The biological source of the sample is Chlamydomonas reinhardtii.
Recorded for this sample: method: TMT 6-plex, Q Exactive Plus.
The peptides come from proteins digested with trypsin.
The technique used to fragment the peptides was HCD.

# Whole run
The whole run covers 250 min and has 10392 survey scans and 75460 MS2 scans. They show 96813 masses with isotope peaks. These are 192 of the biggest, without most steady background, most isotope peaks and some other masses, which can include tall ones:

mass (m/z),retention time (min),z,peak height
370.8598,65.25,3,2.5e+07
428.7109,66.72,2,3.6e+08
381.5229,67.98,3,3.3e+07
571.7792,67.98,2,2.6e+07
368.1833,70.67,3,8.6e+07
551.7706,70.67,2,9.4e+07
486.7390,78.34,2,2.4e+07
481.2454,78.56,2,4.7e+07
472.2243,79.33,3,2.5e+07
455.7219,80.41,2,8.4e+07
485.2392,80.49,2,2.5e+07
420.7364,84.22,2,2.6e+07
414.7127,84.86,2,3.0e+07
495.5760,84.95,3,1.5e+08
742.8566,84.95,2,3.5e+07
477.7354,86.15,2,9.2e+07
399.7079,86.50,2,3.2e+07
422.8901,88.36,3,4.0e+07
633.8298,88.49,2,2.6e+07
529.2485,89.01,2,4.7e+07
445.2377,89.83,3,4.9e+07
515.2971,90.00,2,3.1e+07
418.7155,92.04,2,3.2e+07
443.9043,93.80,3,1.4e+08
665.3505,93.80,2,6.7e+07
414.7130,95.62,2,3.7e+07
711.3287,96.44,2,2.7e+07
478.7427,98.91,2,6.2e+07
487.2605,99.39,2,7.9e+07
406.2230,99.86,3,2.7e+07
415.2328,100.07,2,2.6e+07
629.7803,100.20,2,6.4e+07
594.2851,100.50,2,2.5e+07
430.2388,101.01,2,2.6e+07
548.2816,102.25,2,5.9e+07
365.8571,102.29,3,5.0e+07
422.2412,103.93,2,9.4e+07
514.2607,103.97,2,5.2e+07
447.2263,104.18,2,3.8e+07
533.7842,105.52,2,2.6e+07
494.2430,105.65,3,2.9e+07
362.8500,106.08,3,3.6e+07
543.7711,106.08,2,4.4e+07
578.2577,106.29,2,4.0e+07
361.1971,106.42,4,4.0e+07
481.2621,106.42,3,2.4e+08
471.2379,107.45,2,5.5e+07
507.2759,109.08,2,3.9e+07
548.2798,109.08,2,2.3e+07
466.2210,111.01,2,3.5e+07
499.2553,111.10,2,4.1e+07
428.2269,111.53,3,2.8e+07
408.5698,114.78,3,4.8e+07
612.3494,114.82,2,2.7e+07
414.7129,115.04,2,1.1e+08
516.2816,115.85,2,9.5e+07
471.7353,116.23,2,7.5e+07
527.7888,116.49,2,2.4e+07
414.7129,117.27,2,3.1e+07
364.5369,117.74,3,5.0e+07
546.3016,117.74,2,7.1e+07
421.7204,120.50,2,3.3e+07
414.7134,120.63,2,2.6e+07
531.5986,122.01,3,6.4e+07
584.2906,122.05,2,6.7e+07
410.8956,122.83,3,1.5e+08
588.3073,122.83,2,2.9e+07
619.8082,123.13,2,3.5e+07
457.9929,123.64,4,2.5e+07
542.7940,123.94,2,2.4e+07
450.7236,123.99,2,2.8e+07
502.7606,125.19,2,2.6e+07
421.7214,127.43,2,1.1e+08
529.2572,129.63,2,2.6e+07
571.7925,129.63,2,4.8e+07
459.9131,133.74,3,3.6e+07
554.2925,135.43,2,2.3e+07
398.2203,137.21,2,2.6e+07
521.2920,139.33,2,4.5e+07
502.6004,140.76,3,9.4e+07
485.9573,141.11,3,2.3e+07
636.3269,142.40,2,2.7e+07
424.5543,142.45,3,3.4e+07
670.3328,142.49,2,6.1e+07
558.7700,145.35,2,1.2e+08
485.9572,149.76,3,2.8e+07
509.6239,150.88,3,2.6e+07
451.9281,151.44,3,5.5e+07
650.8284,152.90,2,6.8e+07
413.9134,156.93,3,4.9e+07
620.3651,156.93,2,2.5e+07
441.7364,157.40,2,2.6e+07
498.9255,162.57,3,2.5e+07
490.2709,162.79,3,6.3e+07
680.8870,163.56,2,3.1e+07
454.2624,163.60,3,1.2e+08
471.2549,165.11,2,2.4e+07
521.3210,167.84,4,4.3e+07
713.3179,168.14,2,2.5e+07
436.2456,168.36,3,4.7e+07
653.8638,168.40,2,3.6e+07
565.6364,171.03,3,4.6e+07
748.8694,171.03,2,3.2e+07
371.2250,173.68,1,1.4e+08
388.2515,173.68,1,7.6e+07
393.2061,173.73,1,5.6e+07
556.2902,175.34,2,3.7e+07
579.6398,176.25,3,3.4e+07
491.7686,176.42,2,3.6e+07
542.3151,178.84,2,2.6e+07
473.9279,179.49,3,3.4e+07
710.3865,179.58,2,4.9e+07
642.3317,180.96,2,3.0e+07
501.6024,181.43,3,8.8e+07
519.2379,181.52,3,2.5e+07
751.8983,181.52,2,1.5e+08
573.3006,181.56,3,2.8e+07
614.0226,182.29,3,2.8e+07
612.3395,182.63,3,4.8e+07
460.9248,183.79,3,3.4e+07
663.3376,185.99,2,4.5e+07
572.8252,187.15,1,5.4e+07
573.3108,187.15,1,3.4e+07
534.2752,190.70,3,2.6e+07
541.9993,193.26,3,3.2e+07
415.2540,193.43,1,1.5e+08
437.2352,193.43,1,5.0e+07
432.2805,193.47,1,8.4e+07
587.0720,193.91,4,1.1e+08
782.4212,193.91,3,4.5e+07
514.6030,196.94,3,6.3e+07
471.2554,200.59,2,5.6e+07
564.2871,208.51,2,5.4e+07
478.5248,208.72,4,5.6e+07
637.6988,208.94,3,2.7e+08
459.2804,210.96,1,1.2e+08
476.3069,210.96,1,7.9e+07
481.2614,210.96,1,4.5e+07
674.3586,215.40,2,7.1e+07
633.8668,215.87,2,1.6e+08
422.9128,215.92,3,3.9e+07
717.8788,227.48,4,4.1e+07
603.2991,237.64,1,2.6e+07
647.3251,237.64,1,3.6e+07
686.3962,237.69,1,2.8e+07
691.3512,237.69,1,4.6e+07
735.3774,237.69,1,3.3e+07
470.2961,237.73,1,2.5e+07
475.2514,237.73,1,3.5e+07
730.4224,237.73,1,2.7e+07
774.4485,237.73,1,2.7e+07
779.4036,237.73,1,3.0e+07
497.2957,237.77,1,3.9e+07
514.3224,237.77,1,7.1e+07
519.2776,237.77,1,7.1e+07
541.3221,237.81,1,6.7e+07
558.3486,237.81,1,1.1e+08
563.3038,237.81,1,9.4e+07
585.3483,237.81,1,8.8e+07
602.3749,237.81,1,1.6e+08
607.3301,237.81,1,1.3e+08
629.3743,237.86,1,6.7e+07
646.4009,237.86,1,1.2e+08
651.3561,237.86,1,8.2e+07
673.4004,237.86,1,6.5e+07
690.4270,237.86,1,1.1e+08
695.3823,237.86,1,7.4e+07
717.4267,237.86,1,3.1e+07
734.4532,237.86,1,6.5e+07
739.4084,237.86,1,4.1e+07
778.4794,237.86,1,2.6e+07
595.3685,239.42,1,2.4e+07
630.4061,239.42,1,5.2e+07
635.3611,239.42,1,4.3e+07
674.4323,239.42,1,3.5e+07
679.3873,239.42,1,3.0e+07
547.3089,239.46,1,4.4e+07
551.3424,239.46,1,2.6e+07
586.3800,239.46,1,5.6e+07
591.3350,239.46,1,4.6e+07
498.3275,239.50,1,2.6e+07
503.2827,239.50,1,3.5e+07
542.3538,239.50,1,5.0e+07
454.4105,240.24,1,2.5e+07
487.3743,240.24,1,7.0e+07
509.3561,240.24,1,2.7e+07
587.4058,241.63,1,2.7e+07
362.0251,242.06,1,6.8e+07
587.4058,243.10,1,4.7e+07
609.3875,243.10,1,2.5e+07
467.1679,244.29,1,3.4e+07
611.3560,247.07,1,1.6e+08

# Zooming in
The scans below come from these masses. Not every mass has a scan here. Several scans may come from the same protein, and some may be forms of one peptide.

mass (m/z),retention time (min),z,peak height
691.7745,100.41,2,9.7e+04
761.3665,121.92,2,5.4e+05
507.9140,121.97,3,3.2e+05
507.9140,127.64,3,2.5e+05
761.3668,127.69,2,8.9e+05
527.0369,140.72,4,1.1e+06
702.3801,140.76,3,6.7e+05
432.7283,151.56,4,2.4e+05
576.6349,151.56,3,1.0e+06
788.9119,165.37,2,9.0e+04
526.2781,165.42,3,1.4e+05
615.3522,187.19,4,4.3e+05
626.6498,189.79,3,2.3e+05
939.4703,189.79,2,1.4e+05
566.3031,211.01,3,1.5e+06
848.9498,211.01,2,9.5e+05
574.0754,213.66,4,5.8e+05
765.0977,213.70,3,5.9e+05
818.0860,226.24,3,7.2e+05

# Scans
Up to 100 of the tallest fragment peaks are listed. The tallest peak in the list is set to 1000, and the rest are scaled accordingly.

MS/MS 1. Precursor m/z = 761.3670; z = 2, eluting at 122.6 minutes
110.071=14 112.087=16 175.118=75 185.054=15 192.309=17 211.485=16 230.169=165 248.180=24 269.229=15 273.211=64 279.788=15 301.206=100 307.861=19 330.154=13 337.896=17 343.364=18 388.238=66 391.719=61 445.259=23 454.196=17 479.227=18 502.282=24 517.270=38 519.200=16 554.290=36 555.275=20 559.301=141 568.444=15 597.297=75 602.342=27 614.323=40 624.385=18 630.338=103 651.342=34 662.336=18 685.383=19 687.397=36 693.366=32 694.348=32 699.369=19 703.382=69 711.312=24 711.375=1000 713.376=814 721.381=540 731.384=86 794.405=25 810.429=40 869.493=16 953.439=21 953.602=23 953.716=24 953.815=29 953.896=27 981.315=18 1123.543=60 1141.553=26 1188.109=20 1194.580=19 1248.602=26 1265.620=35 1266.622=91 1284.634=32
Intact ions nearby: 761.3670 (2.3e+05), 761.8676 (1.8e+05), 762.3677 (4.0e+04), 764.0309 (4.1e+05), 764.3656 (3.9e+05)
Proposed sequence: [TMT6plex]-ASGGGAT[Phospho]PPPGSTR (99%)
Assignments:
| m/z | ion |
|---|---|
| 175.118 | y1 |
| 517.270 | y5 |
| 614.323 | y6 |
| 711.375 | y7 |
| 301.206 | b1 |
| 388.238 | b2 |
| 445.259 | b3 |
| 502.282 | b4 |
| 559.301 | b5 |
| 630.338 | b6 |
| 597.297 | y6-NH3 |
| 693.366 | y7-H2O |
| 694.348 | y7-NH3 |
| 794.405 | y8-H3PO4 |
| 1123.543 | y13-H3PO4 |
| 713.376 | b7-H3PO4 |
| 810.429 | b8-H3PO4 |
| 273.211 | a1 |
| 602.342 | a6 |
| 112.087 | imm R-NH3 |
| 230.169 | tag ion |

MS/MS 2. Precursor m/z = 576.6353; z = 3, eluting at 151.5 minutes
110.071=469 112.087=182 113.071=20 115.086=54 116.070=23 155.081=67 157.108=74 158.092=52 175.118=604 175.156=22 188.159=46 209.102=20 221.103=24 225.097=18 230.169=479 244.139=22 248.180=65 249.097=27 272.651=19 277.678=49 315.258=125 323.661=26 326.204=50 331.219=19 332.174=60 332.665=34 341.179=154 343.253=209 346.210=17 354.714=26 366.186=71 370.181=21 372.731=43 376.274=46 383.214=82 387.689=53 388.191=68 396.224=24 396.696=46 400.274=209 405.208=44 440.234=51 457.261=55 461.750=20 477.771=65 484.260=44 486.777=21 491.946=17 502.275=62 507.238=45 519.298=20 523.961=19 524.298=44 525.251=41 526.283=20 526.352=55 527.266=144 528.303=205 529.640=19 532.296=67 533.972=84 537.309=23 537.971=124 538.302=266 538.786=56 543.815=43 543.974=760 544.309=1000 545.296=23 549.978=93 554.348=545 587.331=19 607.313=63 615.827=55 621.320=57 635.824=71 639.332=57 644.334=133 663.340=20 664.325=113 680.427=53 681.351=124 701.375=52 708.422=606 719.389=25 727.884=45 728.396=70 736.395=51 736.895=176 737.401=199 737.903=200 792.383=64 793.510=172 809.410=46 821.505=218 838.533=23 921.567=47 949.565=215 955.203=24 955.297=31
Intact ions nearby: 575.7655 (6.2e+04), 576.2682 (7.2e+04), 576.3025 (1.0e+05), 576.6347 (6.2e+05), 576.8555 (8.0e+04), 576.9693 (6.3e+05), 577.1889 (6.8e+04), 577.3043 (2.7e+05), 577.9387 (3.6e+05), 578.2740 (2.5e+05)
Proposed sequence: [TMT6plex]-LGPGPGLQHSGS[Phospho]RR (85%) / [TMT6plex]-LGPGPGLQHS[Phospho]GSRR (10%)
Positional isomers that this scan does not fully resolve.
Assignments under the best match:
| m/z | ion |
|---|---|
| 175.118 | y1 |
| 331.219 | y2 |
| 343.253 | b1 |
| 400.274 | b2 |
| 554.348 | b4 |
| 708.422 | b6 |
| 821.505 | b7 |
| 949.565 | b8 |
| 543.815 | b9++ |
| 587.331 | b10++ |
| 157.108 | y1-H2O |
| 158.092 | y1-NH3 |
| 457.261 | y4-H3PO4 |
| 272.651 | y5-H3PO4++ |
| 681.351 | y6-H3PO4 |
| 341.179 | y6-H3PO4++ |
| 809.410 | y7-H3PO4 |
| 405.208 | y7-H3PO4++ |
| 461.750 | y8-H3PO4++ |
| 538.786 | y10-H3PO4++ |
| 615.827 | y12-H3PO4++ |
| 644.334 | y13-H3PO4++ |
| 728.396 | b13-H3PO4++ |
| 315.258 | a1 |
| 526.352 | a4 |
| 680.427 | a6 |
| 793.510 | a7 |
| 921.567 | a8 |
| 543.974 | precursor-H3PO4+++ |
| 155.081 | int. GP |
| 225.097 | int. HS |
| 396.224 | int. PGLQ |
| 110.071 | imm H |
| 112.087 | imm R-NH3 |
| 230.169 | tag ion |
| 544.309 | precursor-H3PO4+++ isotope |

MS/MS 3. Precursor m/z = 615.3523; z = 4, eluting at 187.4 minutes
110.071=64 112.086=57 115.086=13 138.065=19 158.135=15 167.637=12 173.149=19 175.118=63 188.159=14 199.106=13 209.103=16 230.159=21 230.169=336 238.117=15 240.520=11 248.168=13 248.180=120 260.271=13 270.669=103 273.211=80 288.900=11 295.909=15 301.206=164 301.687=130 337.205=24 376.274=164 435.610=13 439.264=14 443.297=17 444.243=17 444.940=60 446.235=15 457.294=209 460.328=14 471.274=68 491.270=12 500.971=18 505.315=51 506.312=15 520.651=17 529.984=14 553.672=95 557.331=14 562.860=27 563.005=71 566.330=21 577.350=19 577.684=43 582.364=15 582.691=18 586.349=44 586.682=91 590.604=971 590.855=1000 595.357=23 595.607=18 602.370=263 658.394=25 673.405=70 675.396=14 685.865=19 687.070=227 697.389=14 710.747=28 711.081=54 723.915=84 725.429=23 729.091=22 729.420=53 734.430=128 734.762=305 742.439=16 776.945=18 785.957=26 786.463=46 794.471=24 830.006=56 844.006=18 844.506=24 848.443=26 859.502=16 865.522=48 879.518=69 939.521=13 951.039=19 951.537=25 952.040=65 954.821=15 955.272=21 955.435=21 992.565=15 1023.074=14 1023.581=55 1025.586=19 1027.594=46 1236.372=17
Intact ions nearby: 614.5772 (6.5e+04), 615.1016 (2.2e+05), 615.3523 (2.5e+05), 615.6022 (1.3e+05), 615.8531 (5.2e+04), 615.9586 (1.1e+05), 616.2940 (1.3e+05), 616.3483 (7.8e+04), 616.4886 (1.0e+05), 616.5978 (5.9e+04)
Proposed sequence: [TMT6plex]-APASK[TMT6plex]PPS[Phospho]RPASVAPEK[TMT6plex] as its M+1 isotope (98%)
Assignments:
| m/z | ion |
|---|---|
| 376.274 | y1 |
| 505.315 | y2 |
| 602.370 | y3 |
| 301.687 | y3++ |
| 673.405 | y4 |
| 337.205 | y4++ |
| 859.502 | y6 |
| 1027.594 | y8 |
| 951.537 | y13++ |
| 301.206 | b1 |
| 457.294 | b5++ |
| 723.915 | y12-H3PO4++ |
| 794.471 | b12-H3PO4++ |
| 844.006 | b13-H3PO4++ |
| 879.518 | b14-H3PO4++ |
| 992.565 | b16-H3PO4++ |
| 273.211 | a1 |
| 590.604 | precursor-H3PO4++++ |
| 112.086 | imm R-NH3 |
| 230.169 | tag ion |
| 590.855 | precursor-H3PO4++++ isotope |
| 844.506 | b13-H3PO4++ isotope |
| 952.040 | y13++ isotope |

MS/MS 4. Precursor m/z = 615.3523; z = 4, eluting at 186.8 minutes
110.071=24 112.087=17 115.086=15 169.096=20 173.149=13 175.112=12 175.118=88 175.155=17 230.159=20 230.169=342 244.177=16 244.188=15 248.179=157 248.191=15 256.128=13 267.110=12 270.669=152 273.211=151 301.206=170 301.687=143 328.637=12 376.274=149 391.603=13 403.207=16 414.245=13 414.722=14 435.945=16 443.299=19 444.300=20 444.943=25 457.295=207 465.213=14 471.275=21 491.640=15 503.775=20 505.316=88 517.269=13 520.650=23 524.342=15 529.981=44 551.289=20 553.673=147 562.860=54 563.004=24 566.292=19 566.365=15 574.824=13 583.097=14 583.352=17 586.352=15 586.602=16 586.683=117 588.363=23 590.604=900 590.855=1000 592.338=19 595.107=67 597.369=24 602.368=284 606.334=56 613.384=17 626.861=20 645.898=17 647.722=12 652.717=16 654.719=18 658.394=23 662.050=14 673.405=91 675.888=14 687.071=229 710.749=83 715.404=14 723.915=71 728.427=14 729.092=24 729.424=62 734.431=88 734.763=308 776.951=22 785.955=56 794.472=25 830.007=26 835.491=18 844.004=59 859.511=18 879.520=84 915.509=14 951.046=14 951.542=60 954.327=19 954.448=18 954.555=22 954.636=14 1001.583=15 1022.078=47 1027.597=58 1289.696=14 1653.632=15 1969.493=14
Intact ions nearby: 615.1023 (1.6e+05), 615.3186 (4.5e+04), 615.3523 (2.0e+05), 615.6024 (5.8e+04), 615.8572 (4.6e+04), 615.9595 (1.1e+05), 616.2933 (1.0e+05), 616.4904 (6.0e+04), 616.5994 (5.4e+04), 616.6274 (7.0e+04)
Proposed sequence: [TMT6plex]-APASK[TMT6plex]PPS[Phospho]RPASVAPEK[TMT6plex] as its M+1 isotope (95%)
Assignments:
| m/z | ion |
|---|---|
| 376.274 | y1 |
| 505.316 | y2 |
| 602.368 | y3 |
| 301.687 | y3++ |
| 673.405 | y4 |
| 859.511 | y6 |
| 1027.597 | y8 |
| 301.206 | b1 |
| 457.295 | b5++ |
| 626.861 | y10-H3PO4++ |
| 723.915 | y12-H3PO4++ |
| 794.472 | b12-H3PO4++ |
| 844.004 | b13-H3PO4++ |
| 879.520 | b14-H3PO4++ |
| 273.211 | a1 |
| 590.604 | precursor-H3PO4++++ |
| 256.128 | int. PAS |
| 613.384 | int. PASK[TMT6plex] |
| 112.087 | imm R-NH3 |
| 230.169 | tag ion |
| 590.855 | precursor-H3PO4++++ isotope |

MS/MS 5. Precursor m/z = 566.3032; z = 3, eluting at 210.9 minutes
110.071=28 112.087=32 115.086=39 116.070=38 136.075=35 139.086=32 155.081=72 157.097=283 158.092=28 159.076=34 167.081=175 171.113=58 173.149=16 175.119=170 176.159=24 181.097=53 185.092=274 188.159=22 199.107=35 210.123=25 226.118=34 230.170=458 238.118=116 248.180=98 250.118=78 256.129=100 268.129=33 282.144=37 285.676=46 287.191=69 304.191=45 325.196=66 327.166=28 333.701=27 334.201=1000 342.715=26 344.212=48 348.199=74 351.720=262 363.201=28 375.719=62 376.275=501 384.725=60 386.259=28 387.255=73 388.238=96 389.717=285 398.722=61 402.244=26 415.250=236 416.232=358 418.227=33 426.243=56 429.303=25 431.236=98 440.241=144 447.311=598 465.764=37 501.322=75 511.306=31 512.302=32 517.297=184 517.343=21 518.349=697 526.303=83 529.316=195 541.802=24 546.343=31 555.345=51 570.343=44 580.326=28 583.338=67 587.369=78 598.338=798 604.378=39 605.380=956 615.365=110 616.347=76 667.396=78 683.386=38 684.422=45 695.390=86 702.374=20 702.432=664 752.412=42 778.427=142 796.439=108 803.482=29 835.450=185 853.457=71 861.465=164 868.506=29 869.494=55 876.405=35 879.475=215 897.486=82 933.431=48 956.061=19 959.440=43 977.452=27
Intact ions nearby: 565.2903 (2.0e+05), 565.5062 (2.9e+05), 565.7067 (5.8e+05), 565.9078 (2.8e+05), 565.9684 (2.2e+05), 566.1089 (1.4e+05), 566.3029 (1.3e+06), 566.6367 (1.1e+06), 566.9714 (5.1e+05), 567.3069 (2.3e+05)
Proposed sequence: [TMT6plex]-GELS[Phospho]PTTPSAAK[TMT6plex] (98%)
Assignments:
| m/z | ion |
|---|---|
| 376.275 | y1 |
| 447.311 | y2 |
| 518.349 | y3 |
| 605.380 | y4 |
| 702.432 | y5 |
| 351.720 | y5++ |
| 803.482 | y6 |
| 402.244 | y6++ |
| 287.191 | b1 |
| 416.232 | b2 |
| 529.316 | b3 |
| 429.303 | y2-H2O |
| 587.369 | y4-H2O |
| 684.422 | y5-H2O |
| 342.715 | y5-H2O++ |
| 511.306 | b3-H2O |
| 598.338 | b4-H3PO4 |
| 695.390 | b5-H3PO4 |
| 796.439 | b6-H3PO4 |
| 876.405 | b6-H2O |
| 897.486 | b7-H3PO4 |
| 977.452 | b7-H2O |
| 388.238 | a2 |
| 501.322 | a3 |
| 157.097 | int. PS-CO |
| 159.076 | int. SA |
| 167.081 | int. PS-H2O |
| 171.113 | int. PT-CO |
| 181.097 | int. PT-H2O |
| 185.092 | int. PS |
| 199.107 | int. PT |
| 238.118 | int. PSA-H2O |
| 256.129 | int. PSA |
| 327.166 | int. PSAA |
| 230.170 | tag ion |

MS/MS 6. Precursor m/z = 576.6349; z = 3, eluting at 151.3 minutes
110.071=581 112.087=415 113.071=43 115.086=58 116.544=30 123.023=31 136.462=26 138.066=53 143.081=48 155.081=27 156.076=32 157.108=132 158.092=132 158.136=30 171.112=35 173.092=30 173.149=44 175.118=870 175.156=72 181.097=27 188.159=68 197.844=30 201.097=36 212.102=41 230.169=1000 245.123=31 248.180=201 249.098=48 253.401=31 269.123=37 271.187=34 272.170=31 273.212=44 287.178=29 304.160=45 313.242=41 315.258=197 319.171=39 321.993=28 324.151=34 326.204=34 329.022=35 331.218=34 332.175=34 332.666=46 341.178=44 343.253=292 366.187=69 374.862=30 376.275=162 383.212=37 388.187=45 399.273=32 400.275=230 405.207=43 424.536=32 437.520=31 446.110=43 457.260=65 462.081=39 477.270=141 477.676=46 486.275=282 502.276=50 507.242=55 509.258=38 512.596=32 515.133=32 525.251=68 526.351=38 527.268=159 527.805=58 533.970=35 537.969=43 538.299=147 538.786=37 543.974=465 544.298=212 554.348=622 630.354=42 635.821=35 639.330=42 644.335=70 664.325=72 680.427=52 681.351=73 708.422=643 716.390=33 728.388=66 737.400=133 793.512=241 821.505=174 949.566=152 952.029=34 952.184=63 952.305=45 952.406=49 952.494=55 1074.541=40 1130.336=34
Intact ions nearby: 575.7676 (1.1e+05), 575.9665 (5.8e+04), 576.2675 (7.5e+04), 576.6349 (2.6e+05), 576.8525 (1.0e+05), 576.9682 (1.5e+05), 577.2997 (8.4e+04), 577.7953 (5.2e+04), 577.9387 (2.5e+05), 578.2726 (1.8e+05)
The same precursor as scan 2 and at about the same time. The peaks in common include that scan's b1, b2, b4, b6, b7, b8, y1 and y2.
Proposed sequence: [TMT6plex]-LGPGPGLQHSGS[Phospho]RR (80%) / [TMT6plex]-LGPGPGLQHS[Phospho]GSRR (20%)
Positional isomers that this scan does not fully resolve.
Assignments under the best match:
| m/z | ion |
|---|---|
| 175.118 | y1 |
| 331.218 | y2 |
| 343.253 | b1 |
| 400.275 | b2 |
| 554.348 | b4 |
| 708.422 | b6 |
| 821.505 | b7 |
| 949.566 | b8 |
| 157.108 | y1-H2O |
| 158.092 | y1-NH3 |
| 457.260 | y4-H3PO4 |
| 544.298 | y5-H3PO4 |
| 681.351 | y6-H3PO4 |
| 341.178 | y6-H3PO4++ |
| 405.207 | y7-H3PO4++ |
| 538.786 | y10-H3PO4++ |
| 644.335 | y13-H3PO4++ |
| 315.258 | a1 |
| 526.351 | a4 |
| 680.427 | a6 |
| 793.512 | a7 |
| 543.974 | precursor-H3PO4+++ |
| 155.081 | int. GP |
| 171.112 | int. GL |
| 212.102 | int. GPG |
| 110.071 | imm H |
| 112.087 | imm R-NH3 |
| 230.169 | tag ion |

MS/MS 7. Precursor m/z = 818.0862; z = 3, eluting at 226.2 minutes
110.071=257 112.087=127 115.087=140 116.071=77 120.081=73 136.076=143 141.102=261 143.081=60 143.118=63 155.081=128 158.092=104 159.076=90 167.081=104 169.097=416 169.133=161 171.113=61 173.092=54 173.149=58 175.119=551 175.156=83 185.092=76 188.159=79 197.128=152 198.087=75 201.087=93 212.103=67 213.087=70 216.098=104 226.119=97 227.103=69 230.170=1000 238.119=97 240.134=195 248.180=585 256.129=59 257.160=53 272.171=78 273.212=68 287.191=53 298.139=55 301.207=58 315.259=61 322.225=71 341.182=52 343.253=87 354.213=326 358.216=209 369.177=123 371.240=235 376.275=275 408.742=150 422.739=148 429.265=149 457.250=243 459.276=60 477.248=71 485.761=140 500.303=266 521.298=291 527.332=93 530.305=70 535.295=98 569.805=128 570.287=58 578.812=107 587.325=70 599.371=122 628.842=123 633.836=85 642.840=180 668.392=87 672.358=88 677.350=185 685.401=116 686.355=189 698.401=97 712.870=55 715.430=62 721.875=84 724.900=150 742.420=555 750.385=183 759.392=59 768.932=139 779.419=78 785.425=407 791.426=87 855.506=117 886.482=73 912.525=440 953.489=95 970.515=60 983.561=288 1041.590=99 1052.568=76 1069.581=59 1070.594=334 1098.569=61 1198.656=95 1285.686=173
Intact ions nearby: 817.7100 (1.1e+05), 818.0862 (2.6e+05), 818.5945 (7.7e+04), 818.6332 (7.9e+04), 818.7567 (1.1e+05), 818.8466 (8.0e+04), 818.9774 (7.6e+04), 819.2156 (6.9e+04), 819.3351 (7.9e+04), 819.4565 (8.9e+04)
Proposed sequence: [TMT6plex]-LTRDES[Phospho]GVSQSAGLGGTGVPVR (99%)
Assignments:
| m/z | ion |
|---|---|
| 175.119 | y1 |
| 371.240 | y3 |
| 527.332 | y5 |
| 685.401 | y7 |
| 742.420 | y8 |
| 855.506 | y9 |
| 912.525 | y10 |
| 983.561 | y11 |
| 1070.594 | y12 |
| 1198.656 | y13 |
| 1285.686 | y14 |
| 343.253 | b1 |
| 715.430 | b4 |
| 358.216 | b4++ |
| 422.739 | b5++ |
| 158.092 | y1-NH3 |
| 257.160 | y2-NH3 |
| 354.213 | y3-NH3 |
| 698.401 | b4-NH3 |
| 457.250 | b6-H3PO4++ |
| 970.515 | b7-H3PO4 |
| 485.761 | b7-H3PO4++ |
| 1069.581 | b8-H3PO4 |
| 535.295 | b8-H3PO4++ |
| 578.812 | b9-H3PO4++ |
| 642.840 | b10-H3PO4++ |
| 686.355 | b11-H3PO4++ |
| 721.875 | b12-H3PO4++ |
| 750.385 | b13-H3PO4++ |
| 315.259 | a1 |
| 785.425 | precursor-H3PO4+++ |
| 143.118 | int. GL-CO |
| 159.076 | int. SA |
| 169.133 | int. VP-CO |
| 171.113 | int. GL |
| 197.128 | int. VP |
| 198.087 | int. SQ-H2O |
| 216.098 | int. SQ |
| 112.087 | imm R-NH3 |
| 230.170 | tag ion |

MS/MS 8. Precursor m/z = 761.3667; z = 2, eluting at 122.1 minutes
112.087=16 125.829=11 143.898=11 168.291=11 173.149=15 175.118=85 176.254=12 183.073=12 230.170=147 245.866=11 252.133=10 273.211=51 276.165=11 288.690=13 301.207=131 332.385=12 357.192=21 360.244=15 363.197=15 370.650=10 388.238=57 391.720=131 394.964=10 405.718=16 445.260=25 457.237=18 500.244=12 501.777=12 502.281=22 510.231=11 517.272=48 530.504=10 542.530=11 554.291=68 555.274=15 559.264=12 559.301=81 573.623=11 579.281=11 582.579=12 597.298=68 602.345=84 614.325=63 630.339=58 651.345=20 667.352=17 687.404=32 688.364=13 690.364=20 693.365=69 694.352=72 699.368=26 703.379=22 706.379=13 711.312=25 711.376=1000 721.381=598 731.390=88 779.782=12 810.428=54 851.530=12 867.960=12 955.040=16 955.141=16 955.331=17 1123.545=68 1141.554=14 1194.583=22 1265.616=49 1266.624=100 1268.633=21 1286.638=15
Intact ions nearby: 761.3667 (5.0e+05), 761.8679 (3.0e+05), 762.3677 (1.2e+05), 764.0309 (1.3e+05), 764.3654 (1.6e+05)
The same precursor as scan 1. Shared peaks include scan 1's b3, b4, b5, b6, y1, y5, y6 and y7.
Proposed sequence: [TMT6plex]-ASGGGAT[Phospho]PPPGSTR (99%)
Assignments:
| m/z | ion |
|---|---|
| 175.118 | y1 |
| 276.165 | y2 |
| 363.197 | y3 |
| 517.272 | y5 |
| 614.325 | y6 |
| 711.376 | y7 |
| 301.207 | b1 |
| 388.238 | b2 |
| 445.260 | b3 |
| 502.281 | b4 |
| 559.301 | b5 |
| 630.339 | b6 |
| 500.244 | y5-NH3 |
| 597.298 | y6-NH3 |
| 693.365 | y7-H2O |
| 694.352 | y7-NH3 |
| 1123.545 | y13-H3PO4 |
| 810.428 | b8-H3PO4 |
| 273.211 | a1 |
| 360.244 | a2 |
| 602.345 | a6 |
| 252.133 | int. PPG |
| 112.087 | imm R-NH3 |
| 230.170 | tag ion |

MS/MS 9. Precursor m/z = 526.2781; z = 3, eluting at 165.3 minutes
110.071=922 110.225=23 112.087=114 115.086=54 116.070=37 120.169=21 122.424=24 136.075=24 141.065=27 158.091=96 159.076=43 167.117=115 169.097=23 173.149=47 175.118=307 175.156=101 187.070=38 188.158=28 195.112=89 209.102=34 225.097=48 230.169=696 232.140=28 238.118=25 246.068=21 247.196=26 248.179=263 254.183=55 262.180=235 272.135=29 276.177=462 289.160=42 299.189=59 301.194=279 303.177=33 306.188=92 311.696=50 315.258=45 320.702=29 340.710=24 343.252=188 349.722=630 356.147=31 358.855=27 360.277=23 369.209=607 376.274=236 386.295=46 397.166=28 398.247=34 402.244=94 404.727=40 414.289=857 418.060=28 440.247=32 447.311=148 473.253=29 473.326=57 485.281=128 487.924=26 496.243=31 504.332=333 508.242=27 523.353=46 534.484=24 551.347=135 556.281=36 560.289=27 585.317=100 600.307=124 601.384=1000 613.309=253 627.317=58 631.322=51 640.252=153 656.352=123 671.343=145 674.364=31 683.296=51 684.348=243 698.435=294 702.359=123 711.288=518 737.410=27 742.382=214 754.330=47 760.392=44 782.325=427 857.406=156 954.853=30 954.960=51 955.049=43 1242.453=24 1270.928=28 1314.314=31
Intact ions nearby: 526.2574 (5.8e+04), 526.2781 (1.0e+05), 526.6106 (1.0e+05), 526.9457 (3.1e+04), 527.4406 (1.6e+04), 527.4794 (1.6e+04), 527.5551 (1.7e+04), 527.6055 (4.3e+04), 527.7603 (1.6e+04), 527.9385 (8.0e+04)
Proposed sequence: [TMT6plex]-S[Phospho]EGGAAPPPGAK[TMT6plex] (99%)
Assignments:
| m/z | ion |
|---|---|
| 376.274 | y1 |
| 447.311 | y2 |
| 504.332 | y3 |
| 601.384 | y4 |
| 301.194 | y4++ |
| 698.435 | y5 |
| 349.722 | y5++ |
| 398.247 | y6++ |
| 397.166 | b1 |
| 640.252 | b4 |
| 711.288 | b5 |
| 782.325 | b6 |
| 613.309 | b5-H3PO4 |
| 684.348 | b6-H3PO4 |
| 683.296 | a5 |
| 754.330 | a6 |
| 230.169 | tag ion |

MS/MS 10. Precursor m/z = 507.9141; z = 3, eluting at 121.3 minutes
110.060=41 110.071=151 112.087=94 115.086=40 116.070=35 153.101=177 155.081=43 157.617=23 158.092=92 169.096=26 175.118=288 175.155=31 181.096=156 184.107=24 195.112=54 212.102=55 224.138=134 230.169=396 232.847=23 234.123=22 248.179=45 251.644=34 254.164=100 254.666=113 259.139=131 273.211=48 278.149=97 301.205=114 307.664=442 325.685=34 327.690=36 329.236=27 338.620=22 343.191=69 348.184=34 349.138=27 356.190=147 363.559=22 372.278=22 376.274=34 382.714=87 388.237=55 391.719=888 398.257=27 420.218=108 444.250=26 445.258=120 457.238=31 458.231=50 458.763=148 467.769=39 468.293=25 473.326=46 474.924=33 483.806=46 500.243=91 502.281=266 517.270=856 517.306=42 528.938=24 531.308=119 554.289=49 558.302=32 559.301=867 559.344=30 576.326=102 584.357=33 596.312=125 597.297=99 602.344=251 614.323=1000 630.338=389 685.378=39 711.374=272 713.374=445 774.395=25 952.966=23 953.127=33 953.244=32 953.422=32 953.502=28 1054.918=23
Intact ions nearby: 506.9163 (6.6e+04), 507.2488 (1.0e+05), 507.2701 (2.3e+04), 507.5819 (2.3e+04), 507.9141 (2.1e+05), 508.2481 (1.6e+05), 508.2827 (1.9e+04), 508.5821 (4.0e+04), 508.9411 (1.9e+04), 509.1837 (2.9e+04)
Same neutral mass as scan 1, in a different charge state. Recurring here: that scan's b3, b4, b5, b6, y1, y5, y6 and y7.
Proposed sequence: [TMT6plex]-ASGGGAT[Phospho]PPPGSTR (99%)
Assignments:
| m/z | ion |
|---|---|
| 175.118 | y1 |
| 420.218 | y4 |
| 517.270 | y5 |
| 259.139 | y5++ |
| 614.323 | y6 |
| 307.664 | y6++ |
| 711.374 | y7 |
| 356.190 | y7++ |
| 301.205 | b1 |
| 388.237 | b2 |
| 445.258 | b3 |
| 502.281 | b4 |
| 559.301 | b5 |
| 630.338 | b6 |
| 158.092 | y1-NH3 |
| 500.243 | y5-NH3 |
| 596.312 | y6-H2O |
| 597.297 | y6-NH3 |
| 713.374 | b7-H3PO4 |
| 273.211 | a1 |
| 531.308 | a5 |
| 602.344 | a6 |
| 155.081 | int. PG |
| 195.112 | int. PP |
| 112.087 | imm R-NH3 |
| 230.169 | tag ion |

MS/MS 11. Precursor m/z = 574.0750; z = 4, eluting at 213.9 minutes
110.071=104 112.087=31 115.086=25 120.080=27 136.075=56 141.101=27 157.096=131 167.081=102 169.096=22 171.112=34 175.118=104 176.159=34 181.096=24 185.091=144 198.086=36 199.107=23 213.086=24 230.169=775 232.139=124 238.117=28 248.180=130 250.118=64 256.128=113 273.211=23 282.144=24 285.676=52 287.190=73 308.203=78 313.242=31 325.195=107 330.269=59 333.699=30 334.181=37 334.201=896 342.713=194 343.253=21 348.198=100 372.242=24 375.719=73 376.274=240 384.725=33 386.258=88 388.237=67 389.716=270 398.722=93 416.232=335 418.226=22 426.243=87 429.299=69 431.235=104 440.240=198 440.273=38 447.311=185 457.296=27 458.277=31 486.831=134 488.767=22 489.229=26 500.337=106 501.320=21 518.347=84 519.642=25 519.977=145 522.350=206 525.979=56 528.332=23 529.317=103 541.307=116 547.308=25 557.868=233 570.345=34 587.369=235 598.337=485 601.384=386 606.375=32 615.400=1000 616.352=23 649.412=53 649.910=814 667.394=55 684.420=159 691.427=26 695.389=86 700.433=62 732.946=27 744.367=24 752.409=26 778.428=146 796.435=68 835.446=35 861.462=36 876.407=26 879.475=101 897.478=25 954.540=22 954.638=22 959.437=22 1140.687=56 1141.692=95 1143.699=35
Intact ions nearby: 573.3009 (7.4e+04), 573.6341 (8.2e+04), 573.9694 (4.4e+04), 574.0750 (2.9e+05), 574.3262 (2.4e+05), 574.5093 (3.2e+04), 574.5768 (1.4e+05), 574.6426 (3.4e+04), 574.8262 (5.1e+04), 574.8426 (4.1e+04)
Compared with scan 5, this peptide measures about 596.38 Da heavier. The peaks in common include scan 5's b1, b2, b3, y1, y2 and y3. Moved by the same mass, divided by the ion's charge: scan 5's y5++ to 649.910 (y9++ here), y6++ to 700.433 (y10++ here).
Proposed sequence: [TMT6plex]-GELS[Phospho]PTTPSAAK[TMT6plex]PAAK[TMT6plex] (99%)
Assignments:
| m/z | ion |
|---|---|
| 376.274 | y1 |
| 447.311 | y2 |
| 518.347 | y3 |
| 615.400 | y4 |
| 308.203 | y4++ |
| 486.831 | y5++ |
| 522.350 | y6++ |
| 557.868 | y7++ |
| 601.384 | y8++ |
| 649.910 | y9++ |
| 700.433 | y10++ |
| 287.190 | b1 |
| 416.232 | b2 |
| 529.317 | b3 |
| 429.299 | y2-H2O |
| 500.337 | y3-H2O |
| 691.427 | y10-H2O++ |
| 598.337 | b4-H3PO4 |
| 695.389 | b5-H3PO4 |
| 796.435 | b6-H3PO4 |
| 876.407 | b6-H2O |
| 897.478 | b7-H3PO4 |
| 388.237 | a2 |
| 501.320 | a3 |
| 141.101 | int. PA-CO |
| 157.096 | int. PS-CO |
| 167.081 | int. PS-H2O |
| 169.096 | int. PA |
| 171.112 | int. PT-CO |
| 181.096 | int. PT-H2O |
| 185.091 | int. PS |
| 199.107 | int. PT |
| 238.117 | int. PSA-H2O |
| 256.128 | int. PSA |
| 587.369 | int. SAAK[TMT6plex] |
| 684.420 | int. PSAAK[TMT6plex] |
| 230.169 | tag ion |

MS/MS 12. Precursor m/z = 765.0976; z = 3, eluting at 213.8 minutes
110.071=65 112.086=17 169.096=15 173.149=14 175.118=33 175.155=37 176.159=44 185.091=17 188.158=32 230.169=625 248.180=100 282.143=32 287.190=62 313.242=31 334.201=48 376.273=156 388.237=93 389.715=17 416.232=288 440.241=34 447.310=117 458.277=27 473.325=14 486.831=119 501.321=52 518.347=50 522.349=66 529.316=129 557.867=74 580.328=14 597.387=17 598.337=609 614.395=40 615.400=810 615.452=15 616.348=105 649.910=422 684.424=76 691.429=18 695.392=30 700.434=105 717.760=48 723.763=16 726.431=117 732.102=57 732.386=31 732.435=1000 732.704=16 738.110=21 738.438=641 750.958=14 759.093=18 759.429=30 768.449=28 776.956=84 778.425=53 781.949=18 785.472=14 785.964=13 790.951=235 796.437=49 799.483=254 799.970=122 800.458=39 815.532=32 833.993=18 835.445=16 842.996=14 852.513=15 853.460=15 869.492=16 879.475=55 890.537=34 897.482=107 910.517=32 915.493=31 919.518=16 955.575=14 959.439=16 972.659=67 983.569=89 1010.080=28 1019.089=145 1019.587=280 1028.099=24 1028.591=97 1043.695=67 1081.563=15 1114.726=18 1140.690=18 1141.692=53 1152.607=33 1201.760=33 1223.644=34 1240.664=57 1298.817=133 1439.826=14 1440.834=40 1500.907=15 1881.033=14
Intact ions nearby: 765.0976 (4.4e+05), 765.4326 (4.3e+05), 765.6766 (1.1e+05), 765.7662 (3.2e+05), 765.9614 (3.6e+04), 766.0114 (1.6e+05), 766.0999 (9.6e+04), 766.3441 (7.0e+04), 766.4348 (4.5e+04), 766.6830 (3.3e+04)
Same neutral mass as scan 11, in a different charge state and at about the same time. Shared peaks include scan 11's y2, y3, y4, y5++, y6++, y7++, y9++ and y10++.
Proposed sequence: [TMT6plex]-GELS[Phospho]PTTPSAAK[TMT6plex]PAAK[TMT6plex] (99%)
Assignments:
| m/z | ion |
|---|---|
| 376.273 | y1 |
| 447.310 | y2 |
| 518.347 | y3 |
| 615.400 | y4 |
| 972.659 | y5 |
| 486.831 | y5++ |
| 1043.695 | y6 |
| 522.349 | y6++ |
| 1114.726 | y7 |
| 557.867 | y7++ |
| 1201.760 | y8 |
| 1298.817 | y9 |
| 649.910 | y9++ |
| 700.434 | y10++ |
| 1500.907 | y11 |
| 750.958 | y11++ |
| 799.483 | y12++ |
| 287.190 | b1 |
| 416.232 | b2 |
| 529.316 | b3 |
| 597.387 | y4-H2O |
| 691.429 | y10-H2O++ |
| 833.993 | y13-H3PO4++ |
| 890.537 | y14-H3PO4++ |
| 598.337 | b4-H3PO4 |
| 695.392 | b5-H3PO4 |
| 796.437 | b6-H3PO4 |
| 897.482 | b7-H3PO4 |
| 1081.563 | b9-H3PO4 |
| 1152.607 | b10-H3PO4 |
| 1223.644 | b11-H3PO4 |
| 790.951 | b12-H3PO4++ |
| 910.517 | b15-H3PO4++ |
| 388.237 | a2 |
| 501.321 | a3 |
| 732.435 | precursor-H3PO4+++ |
| 759.093 | precursor-H2O+++ |
| 169.096 | int. PA |
| 185.091 | int. PS |
| 684.424 | int. PSAAK[TMT6plex] |
| 230.169 | tag ion |
| 759.429 | precursor-H2O+++ isotope |

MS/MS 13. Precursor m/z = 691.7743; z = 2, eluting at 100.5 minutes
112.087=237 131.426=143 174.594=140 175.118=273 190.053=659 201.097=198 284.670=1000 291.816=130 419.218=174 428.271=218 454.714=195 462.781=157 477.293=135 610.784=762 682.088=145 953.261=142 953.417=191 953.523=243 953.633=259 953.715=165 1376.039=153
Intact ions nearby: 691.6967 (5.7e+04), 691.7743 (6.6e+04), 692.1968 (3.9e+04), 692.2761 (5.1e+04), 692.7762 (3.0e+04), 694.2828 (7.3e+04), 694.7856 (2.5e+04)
Proposed sequence: [Acetyl]-M[Oxidation]EEGPDGT[Phospho]PRR (85%)
Assignments:
| m/z | ion |
|---|---|
| 175.118 | y1 |
| 428.271 | y3 |
| 190.053 | b1 |
| 284.670 | y5-H3PO4++ |
| 419.218 | y8-H3PO4++ |
| 112.087 | imm R-NH3 |

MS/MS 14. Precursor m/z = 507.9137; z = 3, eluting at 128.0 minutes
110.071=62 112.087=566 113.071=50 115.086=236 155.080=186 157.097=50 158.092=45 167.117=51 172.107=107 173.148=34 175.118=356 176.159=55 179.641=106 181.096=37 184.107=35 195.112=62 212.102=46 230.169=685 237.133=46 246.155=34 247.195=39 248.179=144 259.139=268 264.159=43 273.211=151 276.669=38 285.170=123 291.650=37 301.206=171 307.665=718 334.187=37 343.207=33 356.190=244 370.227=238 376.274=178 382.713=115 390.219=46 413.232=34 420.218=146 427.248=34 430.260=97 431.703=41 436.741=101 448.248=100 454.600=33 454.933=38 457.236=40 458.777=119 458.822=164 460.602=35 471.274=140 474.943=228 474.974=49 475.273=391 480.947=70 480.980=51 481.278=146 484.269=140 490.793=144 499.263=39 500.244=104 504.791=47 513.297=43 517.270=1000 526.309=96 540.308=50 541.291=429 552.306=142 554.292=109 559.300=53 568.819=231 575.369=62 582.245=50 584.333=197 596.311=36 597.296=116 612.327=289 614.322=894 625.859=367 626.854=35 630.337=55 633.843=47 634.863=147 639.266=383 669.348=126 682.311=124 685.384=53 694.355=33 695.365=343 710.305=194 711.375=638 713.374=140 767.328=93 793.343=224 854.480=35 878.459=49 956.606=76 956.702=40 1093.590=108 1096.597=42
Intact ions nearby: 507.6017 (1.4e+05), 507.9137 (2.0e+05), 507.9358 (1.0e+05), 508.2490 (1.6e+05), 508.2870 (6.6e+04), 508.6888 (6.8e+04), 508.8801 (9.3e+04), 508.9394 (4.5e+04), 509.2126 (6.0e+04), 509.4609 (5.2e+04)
The same neutral mass as scan 1, in a different charge state, but 5 min later. A modification may sit on another residue here, which would move the fragments between the two sites. The peaks in common include scan 1's b1, y1, y5, y6 and y7.
Proposed sequence: [TMT6plex]-AS[Phospho]GGGATPPPGSTR (99%)
Assignments:
| m/z | ion |
|---|---|
| 175.118 | y1 |
| 420.218 | y4 |
| 517.270 | y5 |
| 259.139 | y5++ |
| 614.322 | y6 |
| 307.665 | y6++ |
| 711.375 | y7 |
| 356.190 | y7++ |
| 301.206 | b1 |
| 582.245 | b4 |
| 639.266 | b5 |
| 710.305 | b6 |
| 158.092 | y1-NH3 |
| 500.244 | y5-NH3 |
| 596.311 | y6-H2O |
| 597.296 | y6-NH3 |
| 370.227 | b2-H3PO4 |
| 427.248 | b3-H3PO4 |
| 484.269 | b4-H3PO4 |
| 541.291 | b5-H3PO4 |
| 612.327 | b6-H3PO4 |
| 713.374 | b7-H3PO4 |
| 793.343 | b7-H2O |
| 273.211 | a1 |
| 682.311 | a6 |
| 155.080 | int. PG |
| 167.117 | int. PP-CO |
| 195.112 | int. PP |
| 112.087 | imm R-NH3 |
| 230.169 | tag ion |

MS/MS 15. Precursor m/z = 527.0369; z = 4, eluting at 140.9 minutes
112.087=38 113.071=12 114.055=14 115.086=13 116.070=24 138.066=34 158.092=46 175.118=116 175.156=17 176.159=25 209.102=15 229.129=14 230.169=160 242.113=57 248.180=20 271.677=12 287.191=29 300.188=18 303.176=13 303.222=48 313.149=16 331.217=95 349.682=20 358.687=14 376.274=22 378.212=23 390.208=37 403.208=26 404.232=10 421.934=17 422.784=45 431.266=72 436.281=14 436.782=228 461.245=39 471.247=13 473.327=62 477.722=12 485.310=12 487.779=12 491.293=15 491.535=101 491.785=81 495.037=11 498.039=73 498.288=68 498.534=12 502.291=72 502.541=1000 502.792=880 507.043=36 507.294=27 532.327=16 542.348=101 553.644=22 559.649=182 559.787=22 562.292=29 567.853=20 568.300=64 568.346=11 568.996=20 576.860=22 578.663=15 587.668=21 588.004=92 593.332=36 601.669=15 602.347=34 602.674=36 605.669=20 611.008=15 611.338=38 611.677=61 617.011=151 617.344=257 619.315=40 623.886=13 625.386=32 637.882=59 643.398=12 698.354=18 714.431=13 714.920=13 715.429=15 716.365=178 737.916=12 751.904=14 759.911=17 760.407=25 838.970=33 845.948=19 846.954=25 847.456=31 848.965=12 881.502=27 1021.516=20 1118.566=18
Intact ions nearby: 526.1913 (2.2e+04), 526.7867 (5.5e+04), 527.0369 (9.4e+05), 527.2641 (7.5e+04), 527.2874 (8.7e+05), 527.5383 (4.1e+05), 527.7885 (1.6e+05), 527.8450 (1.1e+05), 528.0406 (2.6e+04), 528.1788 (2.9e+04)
Proposed sequence: [TMT6plex]-TPSK[TMT6plex]PPS[Phospho]RPGTASGAR (99%)
Assignments:
| m/z | ion |
|---|---|
| 175.118 | y1 |
| 303.176 | y3 |
| 390.208 | y4 |
| 461.245 | y5 |
| 562.292 | y6 |
| 619.315 | y7 |
| 716.365 | y8 |
| 358.687 | y8++ |
| 331.217 | b1 |
| 436.782 | b4++ |
| 485.310 | b5++ |
| 158.092 | y1-NH3 |
| 229.129 | y2-NH3 |
| 698.354 | y8-H2O |
| 349.682 | y8-H2O++ |
| 471.247 | y10-H3PO4++ |
| 568.300 | y12-H3PO4++ |
| 838.970 | y15-H3PO4++ |
| 568.346 | b7-H3PO4++ |
| 881.502 | b14-H3PO4++ |
| 303.222 | a1 |
| 502.541 | precursor-H3PO4++++ |
| 542.348 | int. PSK[TMT6plex] |
| 112.087 | imm R-NH3 |
| 230.169 | tag ion |
| 502.792 | precursor-H3PO4++++ isotope |

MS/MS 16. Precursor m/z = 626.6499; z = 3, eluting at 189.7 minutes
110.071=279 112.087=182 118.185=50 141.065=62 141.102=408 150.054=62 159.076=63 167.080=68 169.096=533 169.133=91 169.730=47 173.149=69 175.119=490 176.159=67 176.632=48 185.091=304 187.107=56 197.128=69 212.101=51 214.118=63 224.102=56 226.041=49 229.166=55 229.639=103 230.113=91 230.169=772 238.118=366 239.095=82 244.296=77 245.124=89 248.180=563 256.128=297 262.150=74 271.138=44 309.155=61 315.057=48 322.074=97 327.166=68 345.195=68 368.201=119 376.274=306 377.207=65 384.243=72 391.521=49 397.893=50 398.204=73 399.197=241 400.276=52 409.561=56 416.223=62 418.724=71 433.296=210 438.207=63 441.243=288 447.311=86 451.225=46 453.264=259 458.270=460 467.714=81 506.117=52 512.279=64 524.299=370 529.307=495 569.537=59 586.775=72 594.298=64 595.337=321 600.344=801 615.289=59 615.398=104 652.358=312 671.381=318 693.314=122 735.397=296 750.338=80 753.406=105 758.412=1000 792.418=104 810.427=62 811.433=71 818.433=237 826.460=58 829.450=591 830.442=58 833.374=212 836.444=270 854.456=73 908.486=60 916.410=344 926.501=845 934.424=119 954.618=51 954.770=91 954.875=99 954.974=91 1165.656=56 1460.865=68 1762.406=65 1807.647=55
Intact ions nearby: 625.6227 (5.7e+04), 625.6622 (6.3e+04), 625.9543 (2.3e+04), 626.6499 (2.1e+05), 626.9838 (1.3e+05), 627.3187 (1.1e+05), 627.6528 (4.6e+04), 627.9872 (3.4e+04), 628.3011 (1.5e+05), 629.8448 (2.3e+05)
Proposed sequence: [TMT6plex]-PGS[Phospho]AAGTTPASAAAPVSR (99%)
Assignments:
| m/z | ion |
|---|---|
| 175.119 | y1 |
| 262.150 | y2 |
| 458.270 | y4 |
| 229.639 | y4++ |
| 529.307 | y5 |
| 600.344 | y6 |
| 671.381 | y7 |
| 758.412 | y8 |
| 829.450 | y9 |
| 926.501 | y10 |
| 384.243 | b2 |
| 693.314 | b5 |
| 750.338 | b6 |
| 245.124 | y2-NH3 |
| 441.243 | y4-NH3 |
| 512.279 | y5-NH3 |
| 811.433 | y9-H2O |
| 908.486 | y10-H2O |
| 453.264 | b3-H3PO4 |
| 524.299 | b4-H3PO4 |
| 595.337 | b5-H3PO4 |
| 652.358 | b6-H3PO4 |
| 753.406 | b7-H3PO4 |
| 833.374 | b7-H2O |
| 854.456 | b8-H3PO4 |
| 934.424 | b8-H2O |
| 141.065 | int. GT-H2O |
| 141.102 | int. PA-CO |
| 159.076 | int. GT |
| 169.096 | int. PA |
| 169.133 | int. PV-CO |
| 187.107 | int. VS |
| 197.128 | int. PV |
| 212.101 | int. AGT-H2O |
| 214.118 | int. AAA |
| 230.113 | int. AGT |
| 238.118 | int. PAS-H2O |
| 256.128 | int. PAS |
| 327.166 | int. PASA |
| 398.204 | int. PASAA |
| 112.087 | imm R-NH3 |
| 230.169 | tag ion |

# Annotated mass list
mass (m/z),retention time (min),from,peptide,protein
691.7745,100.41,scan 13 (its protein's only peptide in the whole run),[Acetyl]-M[Oxidation]EEGPDGT[Phospho]PRR,Uncharacterized protein (A8IDF2) (rests on one peptide)
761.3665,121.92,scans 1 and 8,[TMT6plex]-ASGGGAT[Phospho]PPPGSTR,EF-hand domain-containing protein (A0A2K3E450)
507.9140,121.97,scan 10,[TMT6plex]-ASGGGAT[Phospho]PPPGSTR,EF-hand domain-containing protein (A0A2K3E450)
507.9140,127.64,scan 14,[TMT6plex]-AS[Phospho]GGGATPPPGSTR,EF-hand domain-containing protein (A0A2K3E450)
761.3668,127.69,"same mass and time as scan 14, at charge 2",[TMT6plex]-AS[Phospho]GGGATPPPGSTR,EF-hand domain-containing protein (A0A2K3E450)
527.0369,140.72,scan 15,[TMT6plex]-TPSK[TMT6plex]PPS[Phospho]RPGTASGAR,EF-hand domain-containing protein (A0A2K3E450)
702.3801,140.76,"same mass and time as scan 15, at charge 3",[TMT6plex]-TPSK[TMT6plex]PPS[Phospho]RPGTASGAR,EF-hand domain-containing protein (A0A2K3E450)
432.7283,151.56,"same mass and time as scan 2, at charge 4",[TMT6plex]-LGPGPGLQHSGS[Phospho]RR (site uncertain),EF-hand domain-containing protein (A0A2K3E450)
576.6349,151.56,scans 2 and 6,[TMT6plex]-LGPGPGLQHSGS[Phospho]RR (site uncertain),EF-hand domain-containing protein (A0A2K3E450)
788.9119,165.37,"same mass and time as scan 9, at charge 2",[TMT6plex]-S[Phospho]EGGAAPPPGAK[TMT6plex],Uncharacterized protein (A8JHN0)
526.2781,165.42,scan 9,[TMT6plex]-S[Phospho]EGGAAPPPGAK[TMT6plex],Uncharacterized protein (A8JHN0)
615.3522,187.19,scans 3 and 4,[TMT6plex]-APASK[TMT6plex]PPS[Phospho]RPASVAPEK[TMT6plex] as its M+1 isotope,EF-hand domain-containing protein (A0A2K3E450)
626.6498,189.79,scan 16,[TMT6plex]-PGS[Phospho]AAGTTPASAAAPVSR,EF-hand domain-containing protein (A0A2K3E450)
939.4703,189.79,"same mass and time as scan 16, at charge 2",[TMT6plex]-PGS[Phospho]AAGTTPASAAAPVSR,EF-hand domain-containing protein (A0A2K3E450)
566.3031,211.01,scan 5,[TMT6plex]-GELS[Phospho]PTTPSAAK[TMT6plex],EF-hand domain-containing protein (A0A2K3E450)
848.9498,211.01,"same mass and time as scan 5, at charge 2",[TMT6plex]-GELS[Phospho]PTTPSAAK[TMT6plex],EF-hand domain-containing protein (A0A2K3E450)
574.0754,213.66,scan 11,[TMT6plex]-GELS[Phospho]PTTPSAAK[TMT6plex]PAAK[TMT6plex],EF-hand domain-containing protein (A0A2K3E450)
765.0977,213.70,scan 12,[TMT6plex]-GELS[Phospho]PTTPSAAK[TMT6plex]PAAK[TMT6plex],EF-hand domain-containing protein (A0A2K3E450)
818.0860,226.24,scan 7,[TMT6plex]-LTRDES[Phospho]GVSQSAGLGGTGVPVR,EF-hand domain-containing protein (A0A2K3E450)

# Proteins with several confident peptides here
- Scans 1, 2, 3, 4, 5, 6, 7, 8, 10, 11, 12, 14, 15 and 16: 8 peptides of EF-hand domain-containing protein (CHLRE_02g141700v5, A0A2K3E450). These scans cover residues 104-120, 145-178, 229-244, 255-268, 324-337 and 787-808 of its 971 residues.